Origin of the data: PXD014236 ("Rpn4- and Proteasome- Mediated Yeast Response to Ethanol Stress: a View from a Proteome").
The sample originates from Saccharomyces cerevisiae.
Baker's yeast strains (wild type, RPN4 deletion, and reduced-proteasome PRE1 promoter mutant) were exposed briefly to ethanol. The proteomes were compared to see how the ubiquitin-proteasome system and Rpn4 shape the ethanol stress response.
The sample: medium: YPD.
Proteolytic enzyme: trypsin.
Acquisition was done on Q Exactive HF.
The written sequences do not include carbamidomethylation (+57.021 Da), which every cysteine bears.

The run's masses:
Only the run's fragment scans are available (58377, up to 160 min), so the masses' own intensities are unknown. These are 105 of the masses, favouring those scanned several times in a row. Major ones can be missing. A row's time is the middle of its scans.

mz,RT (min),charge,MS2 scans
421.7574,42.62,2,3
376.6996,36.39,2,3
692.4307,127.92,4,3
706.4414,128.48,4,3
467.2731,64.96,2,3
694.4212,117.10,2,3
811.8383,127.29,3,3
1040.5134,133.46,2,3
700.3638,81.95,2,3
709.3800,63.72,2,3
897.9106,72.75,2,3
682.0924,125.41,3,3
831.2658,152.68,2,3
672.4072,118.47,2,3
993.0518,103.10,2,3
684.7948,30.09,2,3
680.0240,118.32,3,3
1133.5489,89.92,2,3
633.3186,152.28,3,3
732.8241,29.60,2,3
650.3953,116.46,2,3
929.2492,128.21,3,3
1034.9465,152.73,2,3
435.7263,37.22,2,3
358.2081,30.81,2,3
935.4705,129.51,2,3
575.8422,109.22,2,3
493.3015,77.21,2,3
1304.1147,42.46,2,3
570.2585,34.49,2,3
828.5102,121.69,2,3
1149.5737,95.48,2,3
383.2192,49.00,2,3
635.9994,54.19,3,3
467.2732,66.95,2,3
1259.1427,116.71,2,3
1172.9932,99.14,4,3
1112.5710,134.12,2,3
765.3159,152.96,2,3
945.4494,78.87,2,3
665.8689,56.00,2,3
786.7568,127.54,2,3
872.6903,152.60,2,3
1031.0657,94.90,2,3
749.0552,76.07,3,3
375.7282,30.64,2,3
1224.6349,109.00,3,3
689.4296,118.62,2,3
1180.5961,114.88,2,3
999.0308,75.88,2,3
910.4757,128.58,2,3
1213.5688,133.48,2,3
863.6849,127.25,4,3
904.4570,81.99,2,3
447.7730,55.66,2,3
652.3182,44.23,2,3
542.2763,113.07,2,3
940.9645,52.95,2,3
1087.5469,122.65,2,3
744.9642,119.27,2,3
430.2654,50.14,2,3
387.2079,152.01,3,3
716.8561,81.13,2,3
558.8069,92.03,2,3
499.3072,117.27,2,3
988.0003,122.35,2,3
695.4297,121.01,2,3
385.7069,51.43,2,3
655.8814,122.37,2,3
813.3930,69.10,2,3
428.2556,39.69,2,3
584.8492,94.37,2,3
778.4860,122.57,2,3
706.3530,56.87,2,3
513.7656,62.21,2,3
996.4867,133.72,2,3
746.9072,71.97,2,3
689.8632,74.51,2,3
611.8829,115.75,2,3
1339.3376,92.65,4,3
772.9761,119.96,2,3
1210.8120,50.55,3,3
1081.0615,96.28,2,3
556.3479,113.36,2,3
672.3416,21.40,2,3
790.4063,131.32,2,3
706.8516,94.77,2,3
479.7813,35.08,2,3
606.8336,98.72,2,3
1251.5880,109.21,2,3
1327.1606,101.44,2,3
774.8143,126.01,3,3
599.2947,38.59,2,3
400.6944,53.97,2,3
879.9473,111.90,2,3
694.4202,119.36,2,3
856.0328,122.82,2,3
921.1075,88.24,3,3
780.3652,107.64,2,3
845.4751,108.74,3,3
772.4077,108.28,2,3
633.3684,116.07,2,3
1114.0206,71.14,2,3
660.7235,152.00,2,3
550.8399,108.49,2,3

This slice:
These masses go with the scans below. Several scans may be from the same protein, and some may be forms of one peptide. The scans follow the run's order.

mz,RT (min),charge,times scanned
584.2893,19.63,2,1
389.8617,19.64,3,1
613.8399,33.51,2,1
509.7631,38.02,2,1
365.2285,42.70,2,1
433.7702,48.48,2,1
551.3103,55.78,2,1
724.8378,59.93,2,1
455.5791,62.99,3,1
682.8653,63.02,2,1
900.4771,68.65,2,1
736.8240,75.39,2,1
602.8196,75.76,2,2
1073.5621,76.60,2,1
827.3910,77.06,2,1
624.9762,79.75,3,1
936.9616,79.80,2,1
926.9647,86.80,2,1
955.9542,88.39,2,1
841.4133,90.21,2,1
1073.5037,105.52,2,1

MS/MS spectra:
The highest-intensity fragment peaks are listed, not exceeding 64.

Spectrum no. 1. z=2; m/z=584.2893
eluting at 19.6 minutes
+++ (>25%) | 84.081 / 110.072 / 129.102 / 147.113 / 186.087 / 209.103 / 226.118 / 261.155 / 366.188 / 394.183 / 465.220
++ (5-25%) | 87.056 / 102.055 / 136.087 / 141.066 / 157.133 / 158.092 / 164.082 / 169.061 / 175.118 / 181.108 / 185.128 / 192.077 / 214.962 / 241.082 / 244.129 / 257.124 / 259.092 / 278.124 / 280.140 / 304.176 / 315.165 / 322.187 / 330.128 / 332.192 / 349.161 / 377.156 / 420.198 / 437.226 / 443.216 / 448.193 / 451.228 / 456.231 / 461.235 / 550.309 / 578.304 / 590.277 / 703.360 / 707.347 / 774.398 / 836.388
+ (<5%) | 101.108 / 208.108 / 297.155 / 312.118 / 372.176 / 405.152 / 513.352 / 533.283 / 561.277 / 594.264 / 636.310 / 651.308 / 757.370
Assignments:
y1 +K 147.113
y2 +N 261.155
y3 +A 332.192
y4 +E 461.235
y5 +E 590.277
y6 +I 703.360
y7 +A 774.398
y8^2 +H 456.231
b2 +AN 186.087
b3 +A 257.124
b4 +H 394.183
b5 +A 465.220
b6 +I 578.304
b7 +E 707.347
b8 +E 836.388
y1-H2O 129.102
y2-NH3 244.129
y3-NH3 315.165
y7-NH3 757.370
b2-NH3 169.061
b4-NH3 377.156
b5-NH3 448.193
b6-NH3 561.277
a2 158.092
a4 366.188
a5 437.226
a6 550.309
internal AI-CO 157.133
internal AH-CO 181.108
internal AI 185.128
internal AH 209.103
internal EE-H2O 241.082
internal EE 259.092
internal AHA 280.140
internal EEA-H2O 312.118
internal HAI 322.187
internal EEA 330.128
internal IEE 372.176
internal AIEE 443.216
internal HAIE 451.228
Imm-K-NH3 84.081
Imm-N 87.056
Imm-K 101.108
Imm-E 102.055
Imm-H 110.072
Match: ANAHAIEEANK [0.99]
From: Gamma-glutamyl phosphate reductase (PRO2, P54885)

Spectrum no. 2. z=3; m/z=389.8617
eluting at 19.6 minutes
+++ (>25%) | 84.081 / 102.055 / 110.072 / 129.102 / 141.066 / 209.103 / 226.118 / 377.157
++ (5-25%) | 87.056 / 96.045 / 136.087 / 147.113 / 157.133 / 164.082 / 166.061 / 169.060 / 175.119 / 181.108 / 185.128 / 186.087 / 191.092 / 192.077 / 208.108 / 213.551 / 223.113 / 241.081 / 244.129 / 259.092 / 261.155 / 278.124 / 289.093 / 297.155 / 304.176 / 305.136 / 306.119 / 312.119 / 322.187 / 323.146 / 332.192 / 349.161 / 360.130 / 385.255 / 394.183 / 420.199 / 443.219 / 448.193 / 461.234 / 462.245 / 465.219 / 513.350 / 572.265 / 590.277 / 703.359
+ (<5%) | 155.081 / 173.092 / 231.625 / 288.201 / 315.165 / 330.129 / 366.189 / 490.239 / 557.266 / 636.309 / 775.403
The same neutral mass as scan 1, at another charge and at about the same time. Recurring here: that scan's b4, b5, y1, y2, y3, y4, y5 and y6.
Assignments:
y1 +K 147.113
y2 +N 261.155
y3 +A 332.192
y4 +E 461.234
y5 +E 590.277
y6 +I 703.359
b2 +AN 186.087
b4 +AH 394.183
b5 +A 465.219
y1-H2O 129.102
y2-NH3 244.129
y3-NH3 315.165
y4-H2O 443.219
y5-H2O 572.265
b2-NH3 169.060
b4-NH3 377.157
b5-NH3 448.193
a4 366.189
internal EEA-H2O 312.119
internal HAI 322.187
internal NAH 323.146
internal EEA 330.129
Imm-K-NH3 84.081
Imm-N 87.056
Imm-E 102.055
Imm-H 110.072
Match: ANAHAIEEANK [0.95]
From: Gamma-glutamyl phosphate reductase (PRO2, P54885)

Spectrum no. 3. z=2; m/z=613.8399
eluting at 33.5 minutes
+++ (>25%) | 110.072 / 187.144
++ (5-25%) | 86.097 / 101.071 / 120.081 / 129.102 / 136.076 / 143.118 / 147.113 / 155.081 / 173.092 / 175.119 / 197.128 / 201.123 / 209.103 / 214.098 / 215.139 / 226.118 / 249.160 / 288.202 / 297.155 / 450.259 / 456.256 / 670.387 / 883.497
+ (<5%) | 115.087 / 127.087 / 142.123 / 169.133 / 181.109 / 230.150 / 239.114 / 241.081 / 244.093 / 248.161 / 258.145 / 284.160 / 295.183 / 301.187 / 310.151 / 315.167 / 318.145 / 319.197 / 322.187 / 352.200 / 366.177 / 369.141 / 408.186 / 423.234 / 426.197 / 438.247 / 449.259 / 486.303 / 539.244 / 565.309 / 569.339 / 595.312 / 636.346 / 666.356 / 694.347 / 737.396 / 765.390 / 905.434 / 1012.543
Assignments:
y1 +K 147.113
y2 +T 248.161
y3 +A 319.197
y4 +H 456.256
y5 +I 569.339
y6 +T 670.387
y9 +GGV 883.497
y10 +E 1012.543
b2 +TL 215.139
y1-H2O 129.102
y2-H2O 230.150
y3-H2O 301.187
y4-H2O 438.247
b2-H2O 197.128
a2 187.144
internal AT-H2O 155.081
internal AT 173.092
internal HA-CO 181.109
internal VT 201.123
internal HA 209.103
internal EGG 244.093
internal GVT 258.145
internal HAT 310.151
internal GGVT 315.167
internal IHA 322.187
internal TIH 352.200
internal TIHA 423.234
Imm-L/I 86.097
Imm-H 110.072
Match: TLEGGVTIHATK [0.99]
From: Gamma-glutamyl phosphate reductase (PRO2, P54885)

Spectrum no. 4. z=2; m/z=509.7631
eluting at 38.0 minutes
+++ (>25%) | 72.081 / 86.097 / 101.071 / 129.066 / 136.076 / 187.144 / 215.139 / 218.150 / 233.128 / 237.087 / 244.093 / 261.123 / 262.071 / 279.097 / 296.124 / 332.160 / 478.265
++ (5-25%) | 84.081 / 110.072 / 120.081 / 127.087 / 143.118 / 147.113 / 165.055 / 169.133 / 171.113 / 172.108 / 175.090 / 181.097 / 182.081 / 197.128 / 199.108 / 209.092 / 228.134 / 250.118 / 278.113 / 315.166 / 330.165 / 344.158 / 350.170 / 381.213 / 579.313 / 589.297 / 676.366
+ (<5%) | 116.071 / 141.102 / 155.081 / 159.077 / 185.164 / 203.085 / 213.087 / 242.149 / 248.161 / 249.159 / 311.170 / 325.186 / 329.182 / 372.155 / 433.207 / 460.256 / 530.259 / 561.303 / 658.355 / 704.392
Assignments:
y1 +K 147.113
y2 +A 218.150
y3 +Y 381.213
y4 +P 478.265
y5 +T 579.313
y6 +P 676.366
b2 +GA 129.066
b3 +D 244.093
y4-H2O 460.256
y5-H2O 561.303
y6-H2O 658.355
a2 101.071
internal PYA 332.160
internal TPYA 433.207
internal PTPYA 530.259
Imm-V 72.081
Imm-K-NH3 84.081
Imm-Y 136.076
Match: GADVPTPYAK [0.99]
From: Pyruvate dehydrogenase E1 component subunit beta, mitochondrial (PDB1, P32473)

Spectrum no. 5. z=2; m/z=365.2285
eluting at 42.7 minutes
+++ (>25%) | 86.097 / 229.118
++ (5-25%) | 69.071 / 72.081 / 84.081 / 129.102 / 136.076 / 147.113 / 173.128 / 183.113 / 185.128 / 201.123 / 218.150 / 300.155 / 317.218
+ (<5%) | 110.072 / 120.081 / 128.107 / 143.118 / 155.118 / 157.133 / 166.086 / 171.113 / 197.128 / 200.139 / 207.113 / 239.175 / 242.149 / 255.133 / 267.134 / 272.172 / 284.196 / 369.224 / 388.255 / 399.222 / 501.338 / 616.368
Assignments:
y1 +K 147.113
y2 +A 218.150
y3 +V 317.218
y4 +A 388.255
y5 +L 501.338
y6 +D 616.368
b2 +ID 229.118
y1-H2O 129.102
y2-H2O 200.139
a2 201.123
internal AV-CO 143.118
internal LA-CO 157.133
internal AV 171.113
internal LA 185.128
internal AVA 242.149
internal LAV 284.196
internal DLA 300.155
internal DLAV 399.222
Imm-V 72.081
Imm-K-NH3 84.081
Imm-L/I 86.097
Match: IDLAVAK [0.75]; LDIAVAK [0.25]
These differ only by I and L, which have the same mass.
From: Gamma-glutamyl phosphate reductase (PRO2, P54885) (or a close relative)

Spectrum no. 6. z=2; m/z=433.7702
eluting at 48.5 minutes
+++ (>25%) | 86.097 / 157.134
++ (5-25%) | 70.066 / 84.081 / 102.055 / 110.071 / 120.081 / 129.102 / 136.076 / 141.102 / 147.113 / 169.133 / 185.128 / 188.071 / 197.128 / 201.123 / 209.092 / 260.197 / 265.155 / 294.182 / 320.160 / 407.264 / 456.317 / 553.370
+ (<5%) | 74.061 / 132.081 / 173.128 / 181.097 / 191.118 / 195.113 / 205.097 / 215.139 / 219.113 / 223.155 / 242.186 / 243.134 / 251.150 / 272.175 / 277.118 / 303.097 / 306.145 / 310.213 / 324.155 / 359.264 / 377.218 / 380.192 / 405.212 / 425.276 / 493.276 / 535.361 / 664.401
Assignments:
y1 +K 147.113
y2 +I 260.197
y3 +V 359.264
y4 +P 456.317
y5 +P 553.370
b2 +AL 185.128
y1-H2O 129.102
y2-H2O 242.186
y6-H2O 664.401
a2 157.134
internal PV-CO 169.133
internal PP 195.113
internal PV 197.128
internal LE-CO 215.139
internal LE 243.134
internal PPV 294.182
internal EPP-H2O 306.145
internal PVI 310.213
internal EPP 324.155
internal PPVI 407.264
Imm-P 70.066
Imm-K-NH3 84.081
Imm-L/I 86.097
Imm-E 102.055
Match: ALEPPVIK [0.99]
From: Cell division control protein 42 (CDC42, P19073)

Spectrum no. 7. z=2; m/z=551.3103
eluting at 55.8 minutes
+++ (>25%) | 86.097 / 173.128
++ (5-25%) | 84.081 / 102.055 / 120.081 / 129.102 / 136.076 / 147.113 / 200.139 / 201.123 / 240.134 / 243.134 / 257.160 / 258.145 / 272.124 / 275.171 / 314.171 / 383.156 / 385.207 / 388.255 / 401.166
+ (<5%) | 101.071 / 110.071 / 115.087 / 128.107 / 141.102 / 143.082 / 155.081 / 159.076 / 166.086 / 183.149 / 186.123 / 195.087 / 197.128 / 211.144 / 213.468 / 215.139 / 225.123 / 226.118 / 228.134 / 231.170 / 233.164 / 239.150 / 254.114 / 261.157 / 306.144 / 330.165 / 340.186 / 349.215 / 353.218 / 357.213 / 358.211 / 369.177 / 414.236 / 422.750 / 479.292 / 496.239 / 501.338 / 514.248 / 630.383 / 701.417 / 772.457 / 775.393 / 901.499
Assignments:
y1 +K 147.113
y2 +Q 275.171
y3 +L 388.255
y4 +I 501.338
y5 +E 630.383
y6 +A 701.417
y7 +A 772.457
y8 +E 901.499
b2 +SL 201.123
b3 +E 330.165
y1-H2O 129.102
y2-H2O 257.160
y2-NH3 258.145
a2 173.128
internal AA-CO 115.087
internal AA 143.082
internal LE-CO 215.139
internal LE-H2O 225.123
internal LE 243.134
internal EAA-H2O 254.114
internal EAA 272.124
internal LEA 314.171
internal LEAA 385.207
internal EAAE 401.166
Imm-K-NH3 84.081
Imm-L/I 86.097
Imm-Q 101.071
Imm-E 102.055
Match: SLEAAEILQK [0.99]
From: Pyruvate dehydrogenase E1 component subunit beta, mitochondrial (PDB1, P32473)

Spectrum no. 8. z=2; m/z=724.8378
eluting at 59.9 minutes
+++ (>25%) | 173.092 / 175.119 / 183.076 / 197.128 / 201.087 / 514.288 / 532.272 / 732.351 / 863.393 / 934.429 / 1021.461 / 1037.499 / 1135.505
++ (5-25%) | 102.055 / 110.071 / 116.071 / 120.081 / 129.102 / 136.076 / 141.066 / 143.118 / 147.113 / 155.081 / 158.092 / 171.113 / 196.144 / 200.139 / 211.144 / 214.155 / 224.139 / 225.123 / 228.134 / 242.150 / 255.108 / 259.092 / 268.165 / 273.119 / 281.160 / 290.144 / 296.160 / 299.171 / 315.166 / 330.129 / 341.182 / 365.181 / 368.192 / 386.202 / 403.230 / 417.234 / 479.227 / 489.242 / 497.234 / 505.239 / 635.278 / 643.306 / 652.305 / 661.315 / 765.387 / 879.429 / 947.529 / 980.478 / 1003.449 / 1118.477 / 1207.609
Assignments:
y1 +R 175.119
y2 +D 290.144
y3 +L 403.230
y4 +E 532.272
y5 +E 661.315
y6 +A 732.351
y7 +M 863.393
y8 +A 934.429
y9 +S 1021.461
y10 +N 1135.505
b2 +EA 201.087
y1-NH3 158.092
y2-NH3 273.119
y3-NH3 386.202
y5-H2O 643.306
y9-H2O 1003.449
y10-NH3 1118.477
b2-H2O 183.076
b3-H2O 296.160
b5-H2O 497.234
a1 102.055
a2 173.092
internal LN-CO 200.139
internal LN 228.134
internal EE 259.092
internal ALN 299.171
internal LNS 315.166
internal AEE 330.129
Match: EALNSAMAEELDR [0.99]
From: Pyruvate dehydrogenase E1 component subunit beta, mitochondrial (PDB1, P32473)

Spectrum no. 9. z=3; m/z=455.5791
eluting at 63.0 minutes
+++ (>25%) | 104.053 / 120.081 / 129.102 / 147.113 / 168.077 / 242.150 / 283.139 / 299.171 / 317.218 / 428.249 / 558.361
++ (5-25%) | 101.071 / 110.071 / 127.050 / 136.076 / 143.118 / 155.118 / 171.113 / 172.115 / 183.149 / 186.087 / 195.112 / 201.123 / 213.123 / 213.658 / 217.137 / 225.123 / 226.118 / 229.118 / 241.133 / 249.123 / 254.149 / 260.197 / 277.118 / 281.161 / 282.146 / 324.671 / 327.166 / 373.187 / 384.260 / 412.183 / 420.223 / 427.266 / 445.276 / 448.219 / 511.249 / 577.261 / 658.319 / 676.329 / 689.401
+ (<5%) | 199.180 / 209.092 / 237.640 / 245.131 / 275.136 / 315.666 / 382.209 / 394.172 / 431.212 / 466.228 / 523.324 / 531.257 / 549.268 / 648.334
Assignments:
y1 +K 147.113
y2 +I 260.197
y3 +G 317.218
y4 +Q 445.276
y5 +L 558.361
y6 +M 689.401
b4 448.219
b5 +E 577.261
b6 +V 676.329
y1-H2O 129.102
y4-H2O 427.266
y4-NH3 428.249
b3-H2O 283.139
b6-H2O 658.319
a4 420.223
a5 549.268
a6 648.334
internal GI-CO 143.118
internal GI 171.113
internal QG 186.087
internal EV-CO 201.123
internal ML-CO 217.137
internal EV 229.118
internal LQ 242.150
internal ML 245.131
internal FE-CO 249.123
internal FE 277.118
internal LQG 299.171
internal MLQ 373.187
Imm-Q 101.071
Imm-M 104.053
Imm-F 120.081
Match: GDKFEVMLQGIK [0.99]
From: Gamma-glutamyl phosphate reductase (PRO2, P54885)

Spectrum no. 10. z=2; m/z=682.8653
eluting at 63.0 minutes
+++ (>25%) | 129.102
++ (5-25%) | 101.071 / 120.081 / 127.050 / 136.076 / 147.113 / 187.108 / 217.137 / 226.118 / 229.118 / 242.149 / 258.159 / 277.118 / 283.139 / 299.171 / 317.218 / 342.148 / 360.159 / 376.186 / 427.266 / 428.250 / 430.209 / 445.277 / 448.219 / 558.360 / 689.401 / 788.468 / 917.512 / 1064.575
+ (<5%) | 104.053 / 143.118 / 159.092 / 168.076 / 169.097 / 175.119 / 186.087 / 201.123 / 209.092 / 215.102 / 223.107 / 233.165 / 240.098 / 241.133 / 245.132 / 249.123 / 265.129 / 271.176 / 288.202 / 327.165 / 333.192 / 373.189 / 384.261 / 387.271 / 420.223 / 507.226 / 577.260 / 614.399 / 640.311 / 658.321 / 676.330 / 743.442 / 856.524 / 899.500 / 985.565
The same neutral mass as scan 9, at another charge and at about the same time. Shared peaks include scan 9's b4, b5, b6, y1, y3, y4, y5 and y6.
Assignments:
y1 +K 147.113
y3 +GI 317.218
y4 +Q 445.277
y5 +L 558.360
y6 +M 689.401
y7 +V 788.468
y8 +E 917.512
y9 +F 1064.575
b4 448.219
b5 +E 577.260
b6 +V 676.330
y1-H2O 129.102
y4-H2O 427.266
y4-NH3 428.250
y8-H2O 899.500
b3-H2O 283.139
b4-H2O 430.209
b6-H2O 658.321
a4 420.223
internal LQG 299.171
internal EVM-H2O 342.148
internal EVM 360.159
internal MLQ 373.189
internal FEV 376.186
internal FEVM 507.226
Imm-Q 101.071
Imm-M 104.053
Imm-F 120.081
Match: GDKFEVMLQGIK [0.99]
From: Gamma-glutamyl phosphate reductase (PRO2, P54885)

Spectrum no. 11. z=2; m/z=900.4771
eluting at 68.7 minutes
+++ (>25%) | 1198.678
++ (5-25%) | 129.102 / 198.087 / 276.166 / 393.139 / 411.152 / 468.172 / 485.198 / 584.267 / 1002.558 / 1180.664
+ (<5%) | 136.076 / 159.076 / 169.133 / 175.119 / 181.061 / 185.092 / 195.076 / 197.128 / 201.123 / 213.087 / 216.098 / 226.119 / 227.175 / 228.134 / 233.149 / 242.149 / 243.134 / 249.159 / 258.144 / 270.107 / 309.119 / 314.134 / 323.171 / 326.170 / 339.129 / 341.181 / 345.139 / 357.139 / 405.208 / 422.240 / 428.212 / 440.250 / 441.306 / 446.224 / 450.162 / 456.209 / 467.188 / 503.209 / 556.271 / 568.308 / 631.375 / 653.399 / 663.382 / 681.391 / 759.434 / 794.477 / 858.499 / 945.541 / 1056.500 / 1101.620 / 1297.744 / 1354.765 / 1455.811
Assignments:
y1 +R 175.119
y2 +T 276.166
y3 +E 405.208
y5 +LI 631.375
y6 +Q 759.434
y7 +V 858.499
y8 +S 945.541
y9 +G 1002.558
y10 +V 1101.620
y11 +P 1198.678
y12 +V 1297.744
y13 +G 1354.765
y14 +T 1455.811
b2 +QS 216.098
b3 +E 345.139
b5 +TG 503.209
y11-H2O 1180.664
b2-H2O 198.087
b5-H2O 485.198
b6-H2O 584.267
internal TG 159.076
internal VP-CO 169.133
internal VP 197.128
internal LI 227.175
internal VQ 228.134
internal QL 242.149
internal IE 243.134
internal TGV 258.144
internal PVGS 341.181
internal PVGSV 440.250
internal PVGSVQ 568.308
Match: QSETGVPVGSVQLIETR [0.99]
From: Gamma-glutamyl phosphate reductase (PRO2, P54885)

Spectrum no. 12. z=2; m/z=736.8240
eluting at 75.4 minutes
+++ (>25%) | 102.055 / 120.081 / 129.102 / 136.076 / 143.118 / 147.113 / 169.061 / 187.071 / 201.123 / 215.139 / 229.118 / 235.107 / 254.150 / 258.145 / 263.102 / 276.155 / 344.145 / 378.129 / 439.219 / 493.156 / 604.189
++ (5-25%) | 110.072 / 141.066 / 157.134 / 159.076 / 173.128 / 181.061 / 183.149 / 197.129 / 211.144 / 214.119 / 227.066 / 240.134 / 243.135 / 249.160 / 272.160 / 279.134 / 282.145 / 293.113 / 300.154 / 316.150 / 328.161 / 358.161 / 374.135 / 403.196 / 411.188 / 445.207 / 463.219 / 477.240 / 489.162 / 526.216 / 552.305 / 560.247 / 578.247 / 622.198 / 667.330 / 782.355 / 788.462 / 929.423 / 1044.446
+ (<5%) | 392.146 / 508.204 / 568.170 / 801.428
Assignments:
y1 +K 147.113
y2 +E 276.155
y3 +Y 439.219
y4 +I 552.305
y5 +D 667.330
y6 +D 782.355
y7 +F 929.423
y8 +D 1044.446
b2 +EG 187.071
b3 +I 300.154
y1-H2O 129.102
y2-H2O 258.145
y9-H2O^2 578.247
b2-H2O 169.061
b3-H2O 282.145
b4-H2O 411.188
b5-H2O 526.216
a1 102.055
a2 159.076
a3 272.160
internal DI-CO 201.123
internal IE-CO 215.139
internal DI 229.118
internal DF-CO 235.107
internal IE 243.135
internal DF 263.102
internal YE 293.113
internal DDI 344.145
internal IED 358.161
internal EDF-H2O 374.135
internal DFD 378.129
internal EDF 392.146
internal DFDD 493.156
Imm-F 120.081
Imm-Y 136.076
Match: EGIEDFDDIYEK [0.99]
From: General negative regulator of transcription subunit 5 (NOT5, Q12514)

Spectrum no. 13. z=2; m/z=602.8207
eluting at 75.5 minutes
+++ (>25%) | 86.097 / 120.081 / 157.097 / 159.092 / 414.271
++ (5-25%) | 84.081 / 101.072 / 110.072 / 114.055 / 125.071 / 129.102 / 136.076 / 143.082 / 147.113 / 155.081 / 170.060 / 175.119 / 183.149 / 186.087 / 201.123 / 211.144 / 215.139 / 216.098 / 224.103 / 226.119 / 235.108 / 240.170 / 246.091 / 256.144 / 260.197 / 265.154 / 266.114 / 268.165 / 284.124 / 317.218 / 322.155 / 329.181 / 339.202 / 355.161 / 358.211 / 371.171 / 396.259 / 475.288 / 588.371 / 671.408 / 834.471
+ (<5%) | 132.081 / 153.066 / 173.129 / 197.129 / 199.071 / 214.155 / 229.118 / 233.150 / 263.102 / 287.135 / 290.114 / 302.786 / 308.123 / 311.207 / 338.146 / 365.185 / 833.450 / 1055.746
Assignments:
y1 +K 147.113
y2 +L 260.197
y3 +G 317.218
y4 +P 414.271
y7 +GSI 671.408
y8 +Y 834.471
b3 +SPW 371.171
y1-H2O 129.102
y4-H2O 396.259
a2 157.097
internal PG 155.081
internal SI-CO 173.129
internal IP-CO 183.149
internal SI 201.123
internal IP 211.144
internal IPG 268.165
internal YGS-H2O 290.114
internal YGS 308.123
Imm-K-NH3 84.081
Imm-L/I 86.097
Imm-Y 136.076
Imm-W 159.092
Match: SPWYGSIPGLK [0.99]
From: Pyruvate dehydrogenase E1 component subunit beta, mitochondrial (PDB1, P32473)

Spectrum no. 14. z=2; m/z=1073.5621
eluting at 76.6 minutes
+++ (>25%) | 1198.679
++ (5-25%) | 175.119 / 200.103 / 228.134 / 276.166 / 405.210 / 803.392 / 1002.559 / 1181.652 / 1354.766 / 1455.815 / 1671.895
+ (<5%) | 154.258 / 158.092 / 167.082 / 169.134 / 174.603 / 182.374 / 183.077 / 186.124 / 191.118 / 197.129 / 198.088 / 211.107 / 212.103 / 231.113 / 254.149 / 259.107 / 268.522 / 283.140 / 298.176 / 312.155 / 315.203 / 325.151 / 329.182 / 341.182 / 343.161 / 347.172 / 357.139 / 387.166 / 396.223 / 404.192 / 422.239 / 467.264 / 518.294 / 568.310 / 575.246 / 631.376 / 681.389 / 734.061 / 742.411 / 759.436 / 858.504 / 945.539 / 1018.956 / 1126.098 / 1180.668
Relative to scan 11, this peptide measures about 346.17 Da heavier. Shared peaks include that scan's y5, y6, y7, y8, y9, y11, y13 and y14.
Assignments:
y1 +R 175.119
y2 +T 276.166
y3 +E 405.210
y4 +I 518.294
y5 +L 631.376
y6 +Q 759.436
y7 +V 858.504
y8 +S 945.539
y9 +G 1002.559
y11 +PV 1198.679
y13 +GV 1354.766
y14 +T 1455.815
y16 +SE 1671.895
b2 +AQ 200.103
b3 +F 347.172
y1-NH3 158.092
y6-NH3 742.411
y11-H2O 1180.668
y11-NH3 1181.652
b2-NH3 183.077
internal VP-CO 169.134
internal VP 197.129
internal VQ 228.134
internal GVP 254.149
internal PVGS 341.182
internal QFQ 404.192
internal PVGSVQ 568.310
Match: AQFQSETGVPVGSVQLIETR [0.99]
From: Gamma-glutamyl phosphate reductase (PRO2, P54885)

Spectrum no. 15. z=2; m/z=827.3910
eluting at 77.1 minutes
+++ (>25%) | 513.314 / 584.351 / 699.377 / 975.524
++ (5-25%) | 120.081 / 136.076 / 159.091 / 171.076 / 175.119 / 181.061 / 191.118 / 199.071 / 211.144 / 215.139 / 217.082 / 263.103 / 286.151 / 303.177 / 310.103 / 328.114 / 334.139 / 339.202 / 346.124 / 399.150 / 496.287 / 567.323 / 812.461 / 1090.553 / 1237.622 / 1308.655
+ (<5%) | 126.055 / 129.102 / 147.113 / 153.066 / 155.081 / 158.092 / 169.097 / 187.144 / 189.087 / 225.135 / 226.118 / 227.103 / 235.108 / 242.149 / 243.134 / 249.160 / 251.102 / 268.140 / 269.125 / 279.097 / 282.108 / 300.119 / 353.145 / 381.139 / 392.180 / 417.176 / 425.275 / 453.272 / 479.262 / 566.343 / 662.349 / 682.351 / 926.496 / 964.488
Assignments:
y1 +R 175.119
y2 +Q 303.177
y4 +PI 513.314
y5 +A 584.351
y6 +D 699.377
y7 +L 812.461
y8 +Y 975.524
y9 +D 1090.553
y10 +F 1237.622
y11 +A 1308.655
b2 +ES 217.082
b3 +E 346.124
y1-NH3 158.092
y2-NH3 286.151
y4-NH3 496.287
y5-NH3 567.323
y6-NH3 682.351
y8-H2O^2 479.262
b2-H2O 199.071
b3-H2O 328.114
b4-H2O 399.150
a2 189.087
internal AP 169.097
internal PI 211.144
internal FD-CO 235.108
internal IQ 242.149
internal DY-CO 251.102
internal FD 263.103
internal DY 279.097
internal AFD 334.139
internal PIQ 339.202
internal DYL 392.180
Imm-F 120.081
Imm-Y 136.076
Match: ESEAFDYLDAPIQR [0.99]
From: Pyruvate dehydrogenase E1 component subunit beta, mitochondrial (PDB1, P32473)

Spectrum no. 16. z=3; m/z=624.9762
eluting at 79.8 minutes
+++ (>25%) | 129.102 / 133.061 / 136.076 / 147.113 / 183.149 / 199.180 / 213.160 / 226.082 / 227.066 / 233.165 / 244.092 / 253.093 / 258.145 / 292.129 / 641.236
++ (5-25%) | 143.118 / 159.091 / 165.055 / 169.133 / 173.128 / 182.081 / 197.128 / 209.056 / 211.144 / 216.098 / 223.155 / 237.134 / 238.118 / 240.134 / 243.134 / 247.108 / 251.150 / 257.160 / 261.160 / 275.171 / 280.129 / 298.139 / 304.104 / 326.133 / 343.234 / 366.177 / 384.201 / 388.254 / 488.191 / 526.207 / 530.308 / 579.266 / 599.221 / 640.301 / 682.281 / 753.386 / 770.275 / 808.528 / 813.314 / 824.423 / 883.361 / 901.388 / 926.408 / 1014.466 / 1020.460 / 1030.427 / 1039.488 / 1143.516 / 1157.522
Assignments:
y1 +K 147.113
y2 +Q 275.171
y3 +L 388.254
y8 1020.460
y9 +H 1157.522
y9^2 579.266
b2 +DQ 244.092
y1-H2O 129.102
y2-H2O 257.160
y2-NH3 258.145
b2-H2O 226.082
b2-NH3 227.066
b3-NH3 326.133
a2 216.098
internal IHD 366.177
internal IHDC 526.207
Match: DQVLFIHDCLDELQK [0.90]
From: General negative regulator of transcription subunit 5 (NOT5, Q12514)

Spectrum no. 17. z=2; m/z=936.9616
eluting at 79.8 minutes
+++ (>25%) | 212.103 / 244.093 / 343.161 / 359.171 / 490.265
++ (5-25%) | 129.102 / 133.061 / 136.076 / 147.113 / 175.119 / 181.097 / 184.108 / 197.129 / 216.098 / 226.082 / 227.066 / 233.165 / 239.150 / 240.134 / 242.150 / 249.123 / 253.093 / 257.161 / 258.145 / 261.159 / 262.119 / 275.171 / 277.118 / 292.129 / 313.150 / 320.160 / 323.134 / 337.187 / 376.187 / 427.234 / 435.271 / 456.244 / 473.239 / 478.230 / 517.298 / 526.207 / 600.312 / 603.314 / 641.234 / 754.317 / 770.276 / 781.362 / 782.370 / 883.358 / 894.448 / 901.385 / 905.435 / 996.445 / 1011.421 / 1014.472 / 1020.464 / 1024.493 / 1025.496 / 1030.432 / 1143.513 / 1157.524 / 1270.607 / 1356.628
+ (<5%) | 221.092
Same neutral mass as scan 16, in a different charge state and at about the same time. Recurring here: scan 16's b2, y1, y2, y8 and y9.
Assignments:
y1 +K 147.113
y2 +Q 275.171
y4 +EL 517.298
y7 +CLD 905.435
y8 +D 1020.464
y9 +H 1157.524
y10 +I 1270.607
b2 +DQ 244.093
b3 +V 343.161
b4 +L 456.244
b5 +F 603.314
b7^2 +IH 427.234
b11 1356.628
y1-H2O 129.102
y2-H2O 257.161
y2-NH3 258.145
b2-H2O 226.082
b2-NH3 227.066
a2 216.098
internal IHDC 526.207
Match: DQVLFIHDCLDELQK [0.99]
From: General negative regulator of transcription subunit 5 (NOT5, Q12514)

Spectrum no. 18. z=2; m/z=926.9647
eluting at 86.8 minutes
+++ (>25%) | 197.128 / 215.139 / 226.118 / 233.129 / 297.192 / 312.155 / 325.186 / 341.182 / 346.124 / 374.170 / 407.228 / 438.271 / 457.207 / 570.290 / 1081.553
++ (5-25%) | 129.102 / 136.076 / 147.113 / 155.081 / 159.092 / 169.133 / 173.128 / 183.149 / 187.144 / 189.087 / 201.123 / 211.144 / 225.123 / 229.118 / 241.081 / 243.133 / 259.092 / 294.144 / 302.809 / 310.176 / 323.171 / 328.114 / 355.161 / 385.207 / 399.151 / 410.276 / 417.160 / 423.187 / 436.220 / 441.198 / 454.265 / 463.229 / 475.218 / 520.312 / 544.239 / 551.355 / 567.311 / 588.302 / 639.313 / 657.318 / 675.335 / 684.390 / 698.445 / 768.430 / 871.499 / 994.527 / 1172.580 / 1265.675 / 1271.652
Assignments:
y1 +K 147.113
y2 +Y 310.176
y3 +P 407.228
y4 +L 520.312
y6 +FT 768.430
y8 +PE 994.527
y9 +S 1081.553
y11 +AL 1265.675
b2 +EI 243.133
y1-H2O 129.102
b2-H2O 225.123
b3-H2O 312.155
b4-H2O 441.198
a2 215.139
internal SEE-H2O 328.114
internal SEE 346.124
internal PEF 374.170
internal SEEA 417.160
internal PEFT 475.218
internal PEFTL 588.302
Imm-Y 136.076
Match: EISEEALSPEFTLPYK [0.99]
From: Pyruvate dehydrogenase E1 component subunit beta, mitochondrial (PDB1, P32473)

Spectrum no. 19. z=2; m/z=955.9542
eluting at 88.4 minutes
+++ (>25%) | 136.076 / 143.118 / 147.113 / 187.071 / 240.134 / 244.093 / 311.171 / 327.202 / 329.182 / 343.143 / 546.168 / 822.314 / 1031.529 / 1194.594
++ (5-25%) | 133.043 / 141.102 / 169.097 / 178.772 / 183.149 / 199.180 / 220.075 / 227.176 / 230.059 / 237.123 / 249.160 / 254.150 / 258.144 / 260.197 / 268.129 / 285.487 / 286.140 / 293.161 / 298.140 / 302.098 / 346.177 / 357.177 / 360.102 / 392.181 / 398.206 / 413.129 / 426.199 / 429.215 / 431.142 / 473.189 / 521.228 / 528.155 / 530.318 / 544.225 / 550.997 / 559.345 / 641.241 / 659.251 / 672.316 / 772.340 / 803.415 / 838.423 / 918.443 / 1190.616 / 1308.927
Assignments:
y1 +K 147.113
y2 +I 260.197
y5 +ADL 559.345
y7 +ED 803.415
y8 +D 918.443
y9 +L 1031.529
y10 +Y 1194.594
b2 +AD 187.071
b3 +G 244.093
b4 +I 357.177
a4 329.182
internal DGI 286.140
internal DAD 302.098
internal DED 360.102
internal YLD 392.181
internal DEDA 431.142
internal LDED 473.189
internal YLDE 521.228
Imm-C(cam) 133.043
Imm-Y 136.076
Match: ADGICSIYLDEDADLIK [0.98]
From: Gamma-glutamyl phosphate reductase (PRO2, P54885)

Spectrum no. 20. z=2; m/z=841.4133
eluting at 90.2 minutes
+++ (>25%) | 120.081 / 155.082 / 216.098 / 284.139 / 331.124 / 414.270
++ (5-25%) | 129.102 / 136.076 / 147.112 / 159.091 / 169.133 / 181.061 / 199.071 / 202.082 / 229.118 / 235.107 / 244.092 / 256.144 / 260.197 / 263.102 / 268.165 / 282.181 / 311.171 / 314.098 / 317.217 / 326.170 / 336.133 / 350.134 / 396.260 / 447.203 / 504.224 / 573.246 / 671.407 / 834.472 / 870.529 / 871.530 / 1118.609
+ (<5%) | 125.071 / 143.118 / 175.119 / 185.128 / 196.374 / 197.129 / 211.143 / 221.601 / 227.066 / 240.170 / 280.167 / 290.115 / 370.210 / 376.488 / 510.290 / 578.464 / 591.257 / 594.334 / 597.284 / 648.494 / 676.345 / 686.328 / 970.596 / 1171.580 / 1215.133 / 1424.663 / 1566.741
Against scan 13, this peptide measures about 477.19 Da heavier. Shared peaks include that scan's y1, y2, y3, y4, y7 and y8.
Assignments:
y1 +K 147.112
y2 +L 260.197
y3 +G 317.217
y4 +P 414.270
y7 +GSI 671.407
y8 +Y 834.472
b2 +SQ 216.098
b3 +D 331.124
y1-H2O 129.102
y4-H2O 396.260
b2-NH3 199.071
b3-NH3 314.098
internal PG 155.082
internal IP 211.143
internal FS 235.107
internal QD 244.092
internal PW-CO 256.144
internal DF 263.102
internal IPG 268.165
internal PW 284.139
internal DFS 350.134
internal PWY 447.203
internal PWYG 504.224
internal PWYGS 591.257
Imm-F 120.081
Imm-Y 136.076
Imm-W 159.091
Match: SQDFSPWYGSIPGLK [0.99]
From: Pyruvate dehydrogenase E1 component subunit beta, mitochondrial (PDB1, P32473)

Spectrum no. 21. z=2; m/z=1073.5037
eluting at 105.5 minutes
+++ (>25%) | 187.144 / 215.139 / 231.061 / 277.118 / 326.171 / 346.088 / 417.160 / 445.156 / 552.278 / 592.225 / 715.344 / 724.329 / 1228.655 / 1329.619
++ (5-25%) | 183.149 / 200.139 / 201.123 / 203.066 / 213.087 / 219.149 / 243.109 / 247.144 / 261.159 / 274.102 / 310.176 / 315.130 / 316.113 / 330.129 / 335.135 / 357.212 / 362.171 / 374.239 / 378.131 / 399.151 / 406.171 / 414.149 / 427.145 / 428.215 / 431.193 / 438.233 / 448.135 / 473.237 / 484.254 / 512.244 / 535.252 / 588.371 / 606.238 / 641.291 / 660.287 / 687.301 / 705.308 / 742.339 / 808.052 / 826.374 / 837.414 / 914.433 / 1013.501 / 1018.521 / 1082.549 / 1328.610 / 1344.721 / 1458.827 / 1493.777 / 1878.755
Assignments:
y2 +YK 310.176
y4 +GA 438.233
y5 +N 552.278
y6 +Y 715.344
y8 +AQ 914.433
y9 +V 1013.501
y12 +GEE 1328.610
b2 +DD 231.061
b3 +D 346.088
b4 +V 445.156
b5 +F 592.225
b6 +L 705.308
y5-NH3 535.252
y7-NH3 826.374
b4-H2O 427.145
b6-H2O 687.301
a2 203.066
a4 417.160
internal VF-CO 219.149
internal NGA 243.109
internal VF 247.144
internal FL 261.159
internal GEE 316.113
internal DDV 330.129
internal YNG 335.135
internal DVF 362.171
internal QYN 406.171
internal EVAQ 428.215
y12 13C 1329.619
Match: DDDVFLIGEEVAQYNGAYK [0.99]
From: Pyruvate dehydrogenase E1 component subunit beta, mitochondrial (PDB1, P32473)

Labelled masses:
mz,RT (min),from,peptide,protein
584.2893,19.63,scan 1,ANAHAIEEANK,PRO2
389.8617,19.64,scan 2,ANAHAIEEANK,PRO2
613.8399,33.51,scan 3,TLEGGVTIHATK,PRO2
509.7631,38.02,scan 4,GADVPTPYAK,PDB1
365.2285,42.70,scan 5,IDLAVAK (I or L uncertain),PRO2 (or a close relative)
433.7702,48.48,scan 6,ALEPPVIK,CDC42
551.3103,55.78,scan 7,SLEAAEILQK,PDB1
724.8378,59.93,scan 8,EALNSAMAEELDR,PDB1
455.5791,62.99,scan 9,GDKFEVMLQGIK,PRO2
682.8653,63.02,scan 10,GDKFEVMLQGIK,PRO2
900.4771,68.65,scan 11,QSETGVPVGSVQLIETR,PRO2
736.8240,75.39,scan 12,EGIEDFDDIYEK,NOT5
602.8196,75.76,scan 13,SPWYGSIPGLK,PDB1
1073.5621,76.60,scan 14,AQFQSETGVPVGSVQLIETR,PRO2
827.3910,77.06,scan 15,ESEAFDYLDAPIQR,PDB1
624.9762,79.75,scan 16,DQVLFIHDCLDELQK,NOT5
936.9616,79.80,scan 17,DQVLFIHDCLDELQK,NOT5
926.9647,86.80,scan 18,EISEEALSPEFTLPYK,PDB1
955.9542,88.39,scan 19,ADGICSIYLDEDADLIK,PRO2
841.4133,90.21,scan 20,SQDFSPWYGSIPGLK,PDB1
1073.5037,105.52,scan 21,DDDVFLIGEEVAQYNGAYK,PDB1

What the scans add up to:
- Scans 1, 2, 3, 5, 9, 10, 11, 14 and 19: 7 peptides of Gamma-glutamyl phosphate reductase (PRO2, P54885). These scans cover residues 39-56, 73-84, 167-186, 226-242 and 281-292 of its 456 residues. 1 of the peptides could also come from a close relative.
- Scans 4, 7, 8, 13, 15, 18, 20 and 21: 8 peptides of Pyruvate dehydrogenase E1 component subunit beta, mitochondrial (PDB1, P32473). These scans cover residues 43-74, 165-179, 217-232, 254-263, 317-330 and 333-342 of its 366 residues.
- Scans 12, 16 and 17: 2 peptides of General negative regulator of transcription subunit 5 (NOT5, Q12514). These scans cover residues 19-30 and 126-140 of its 560 residues.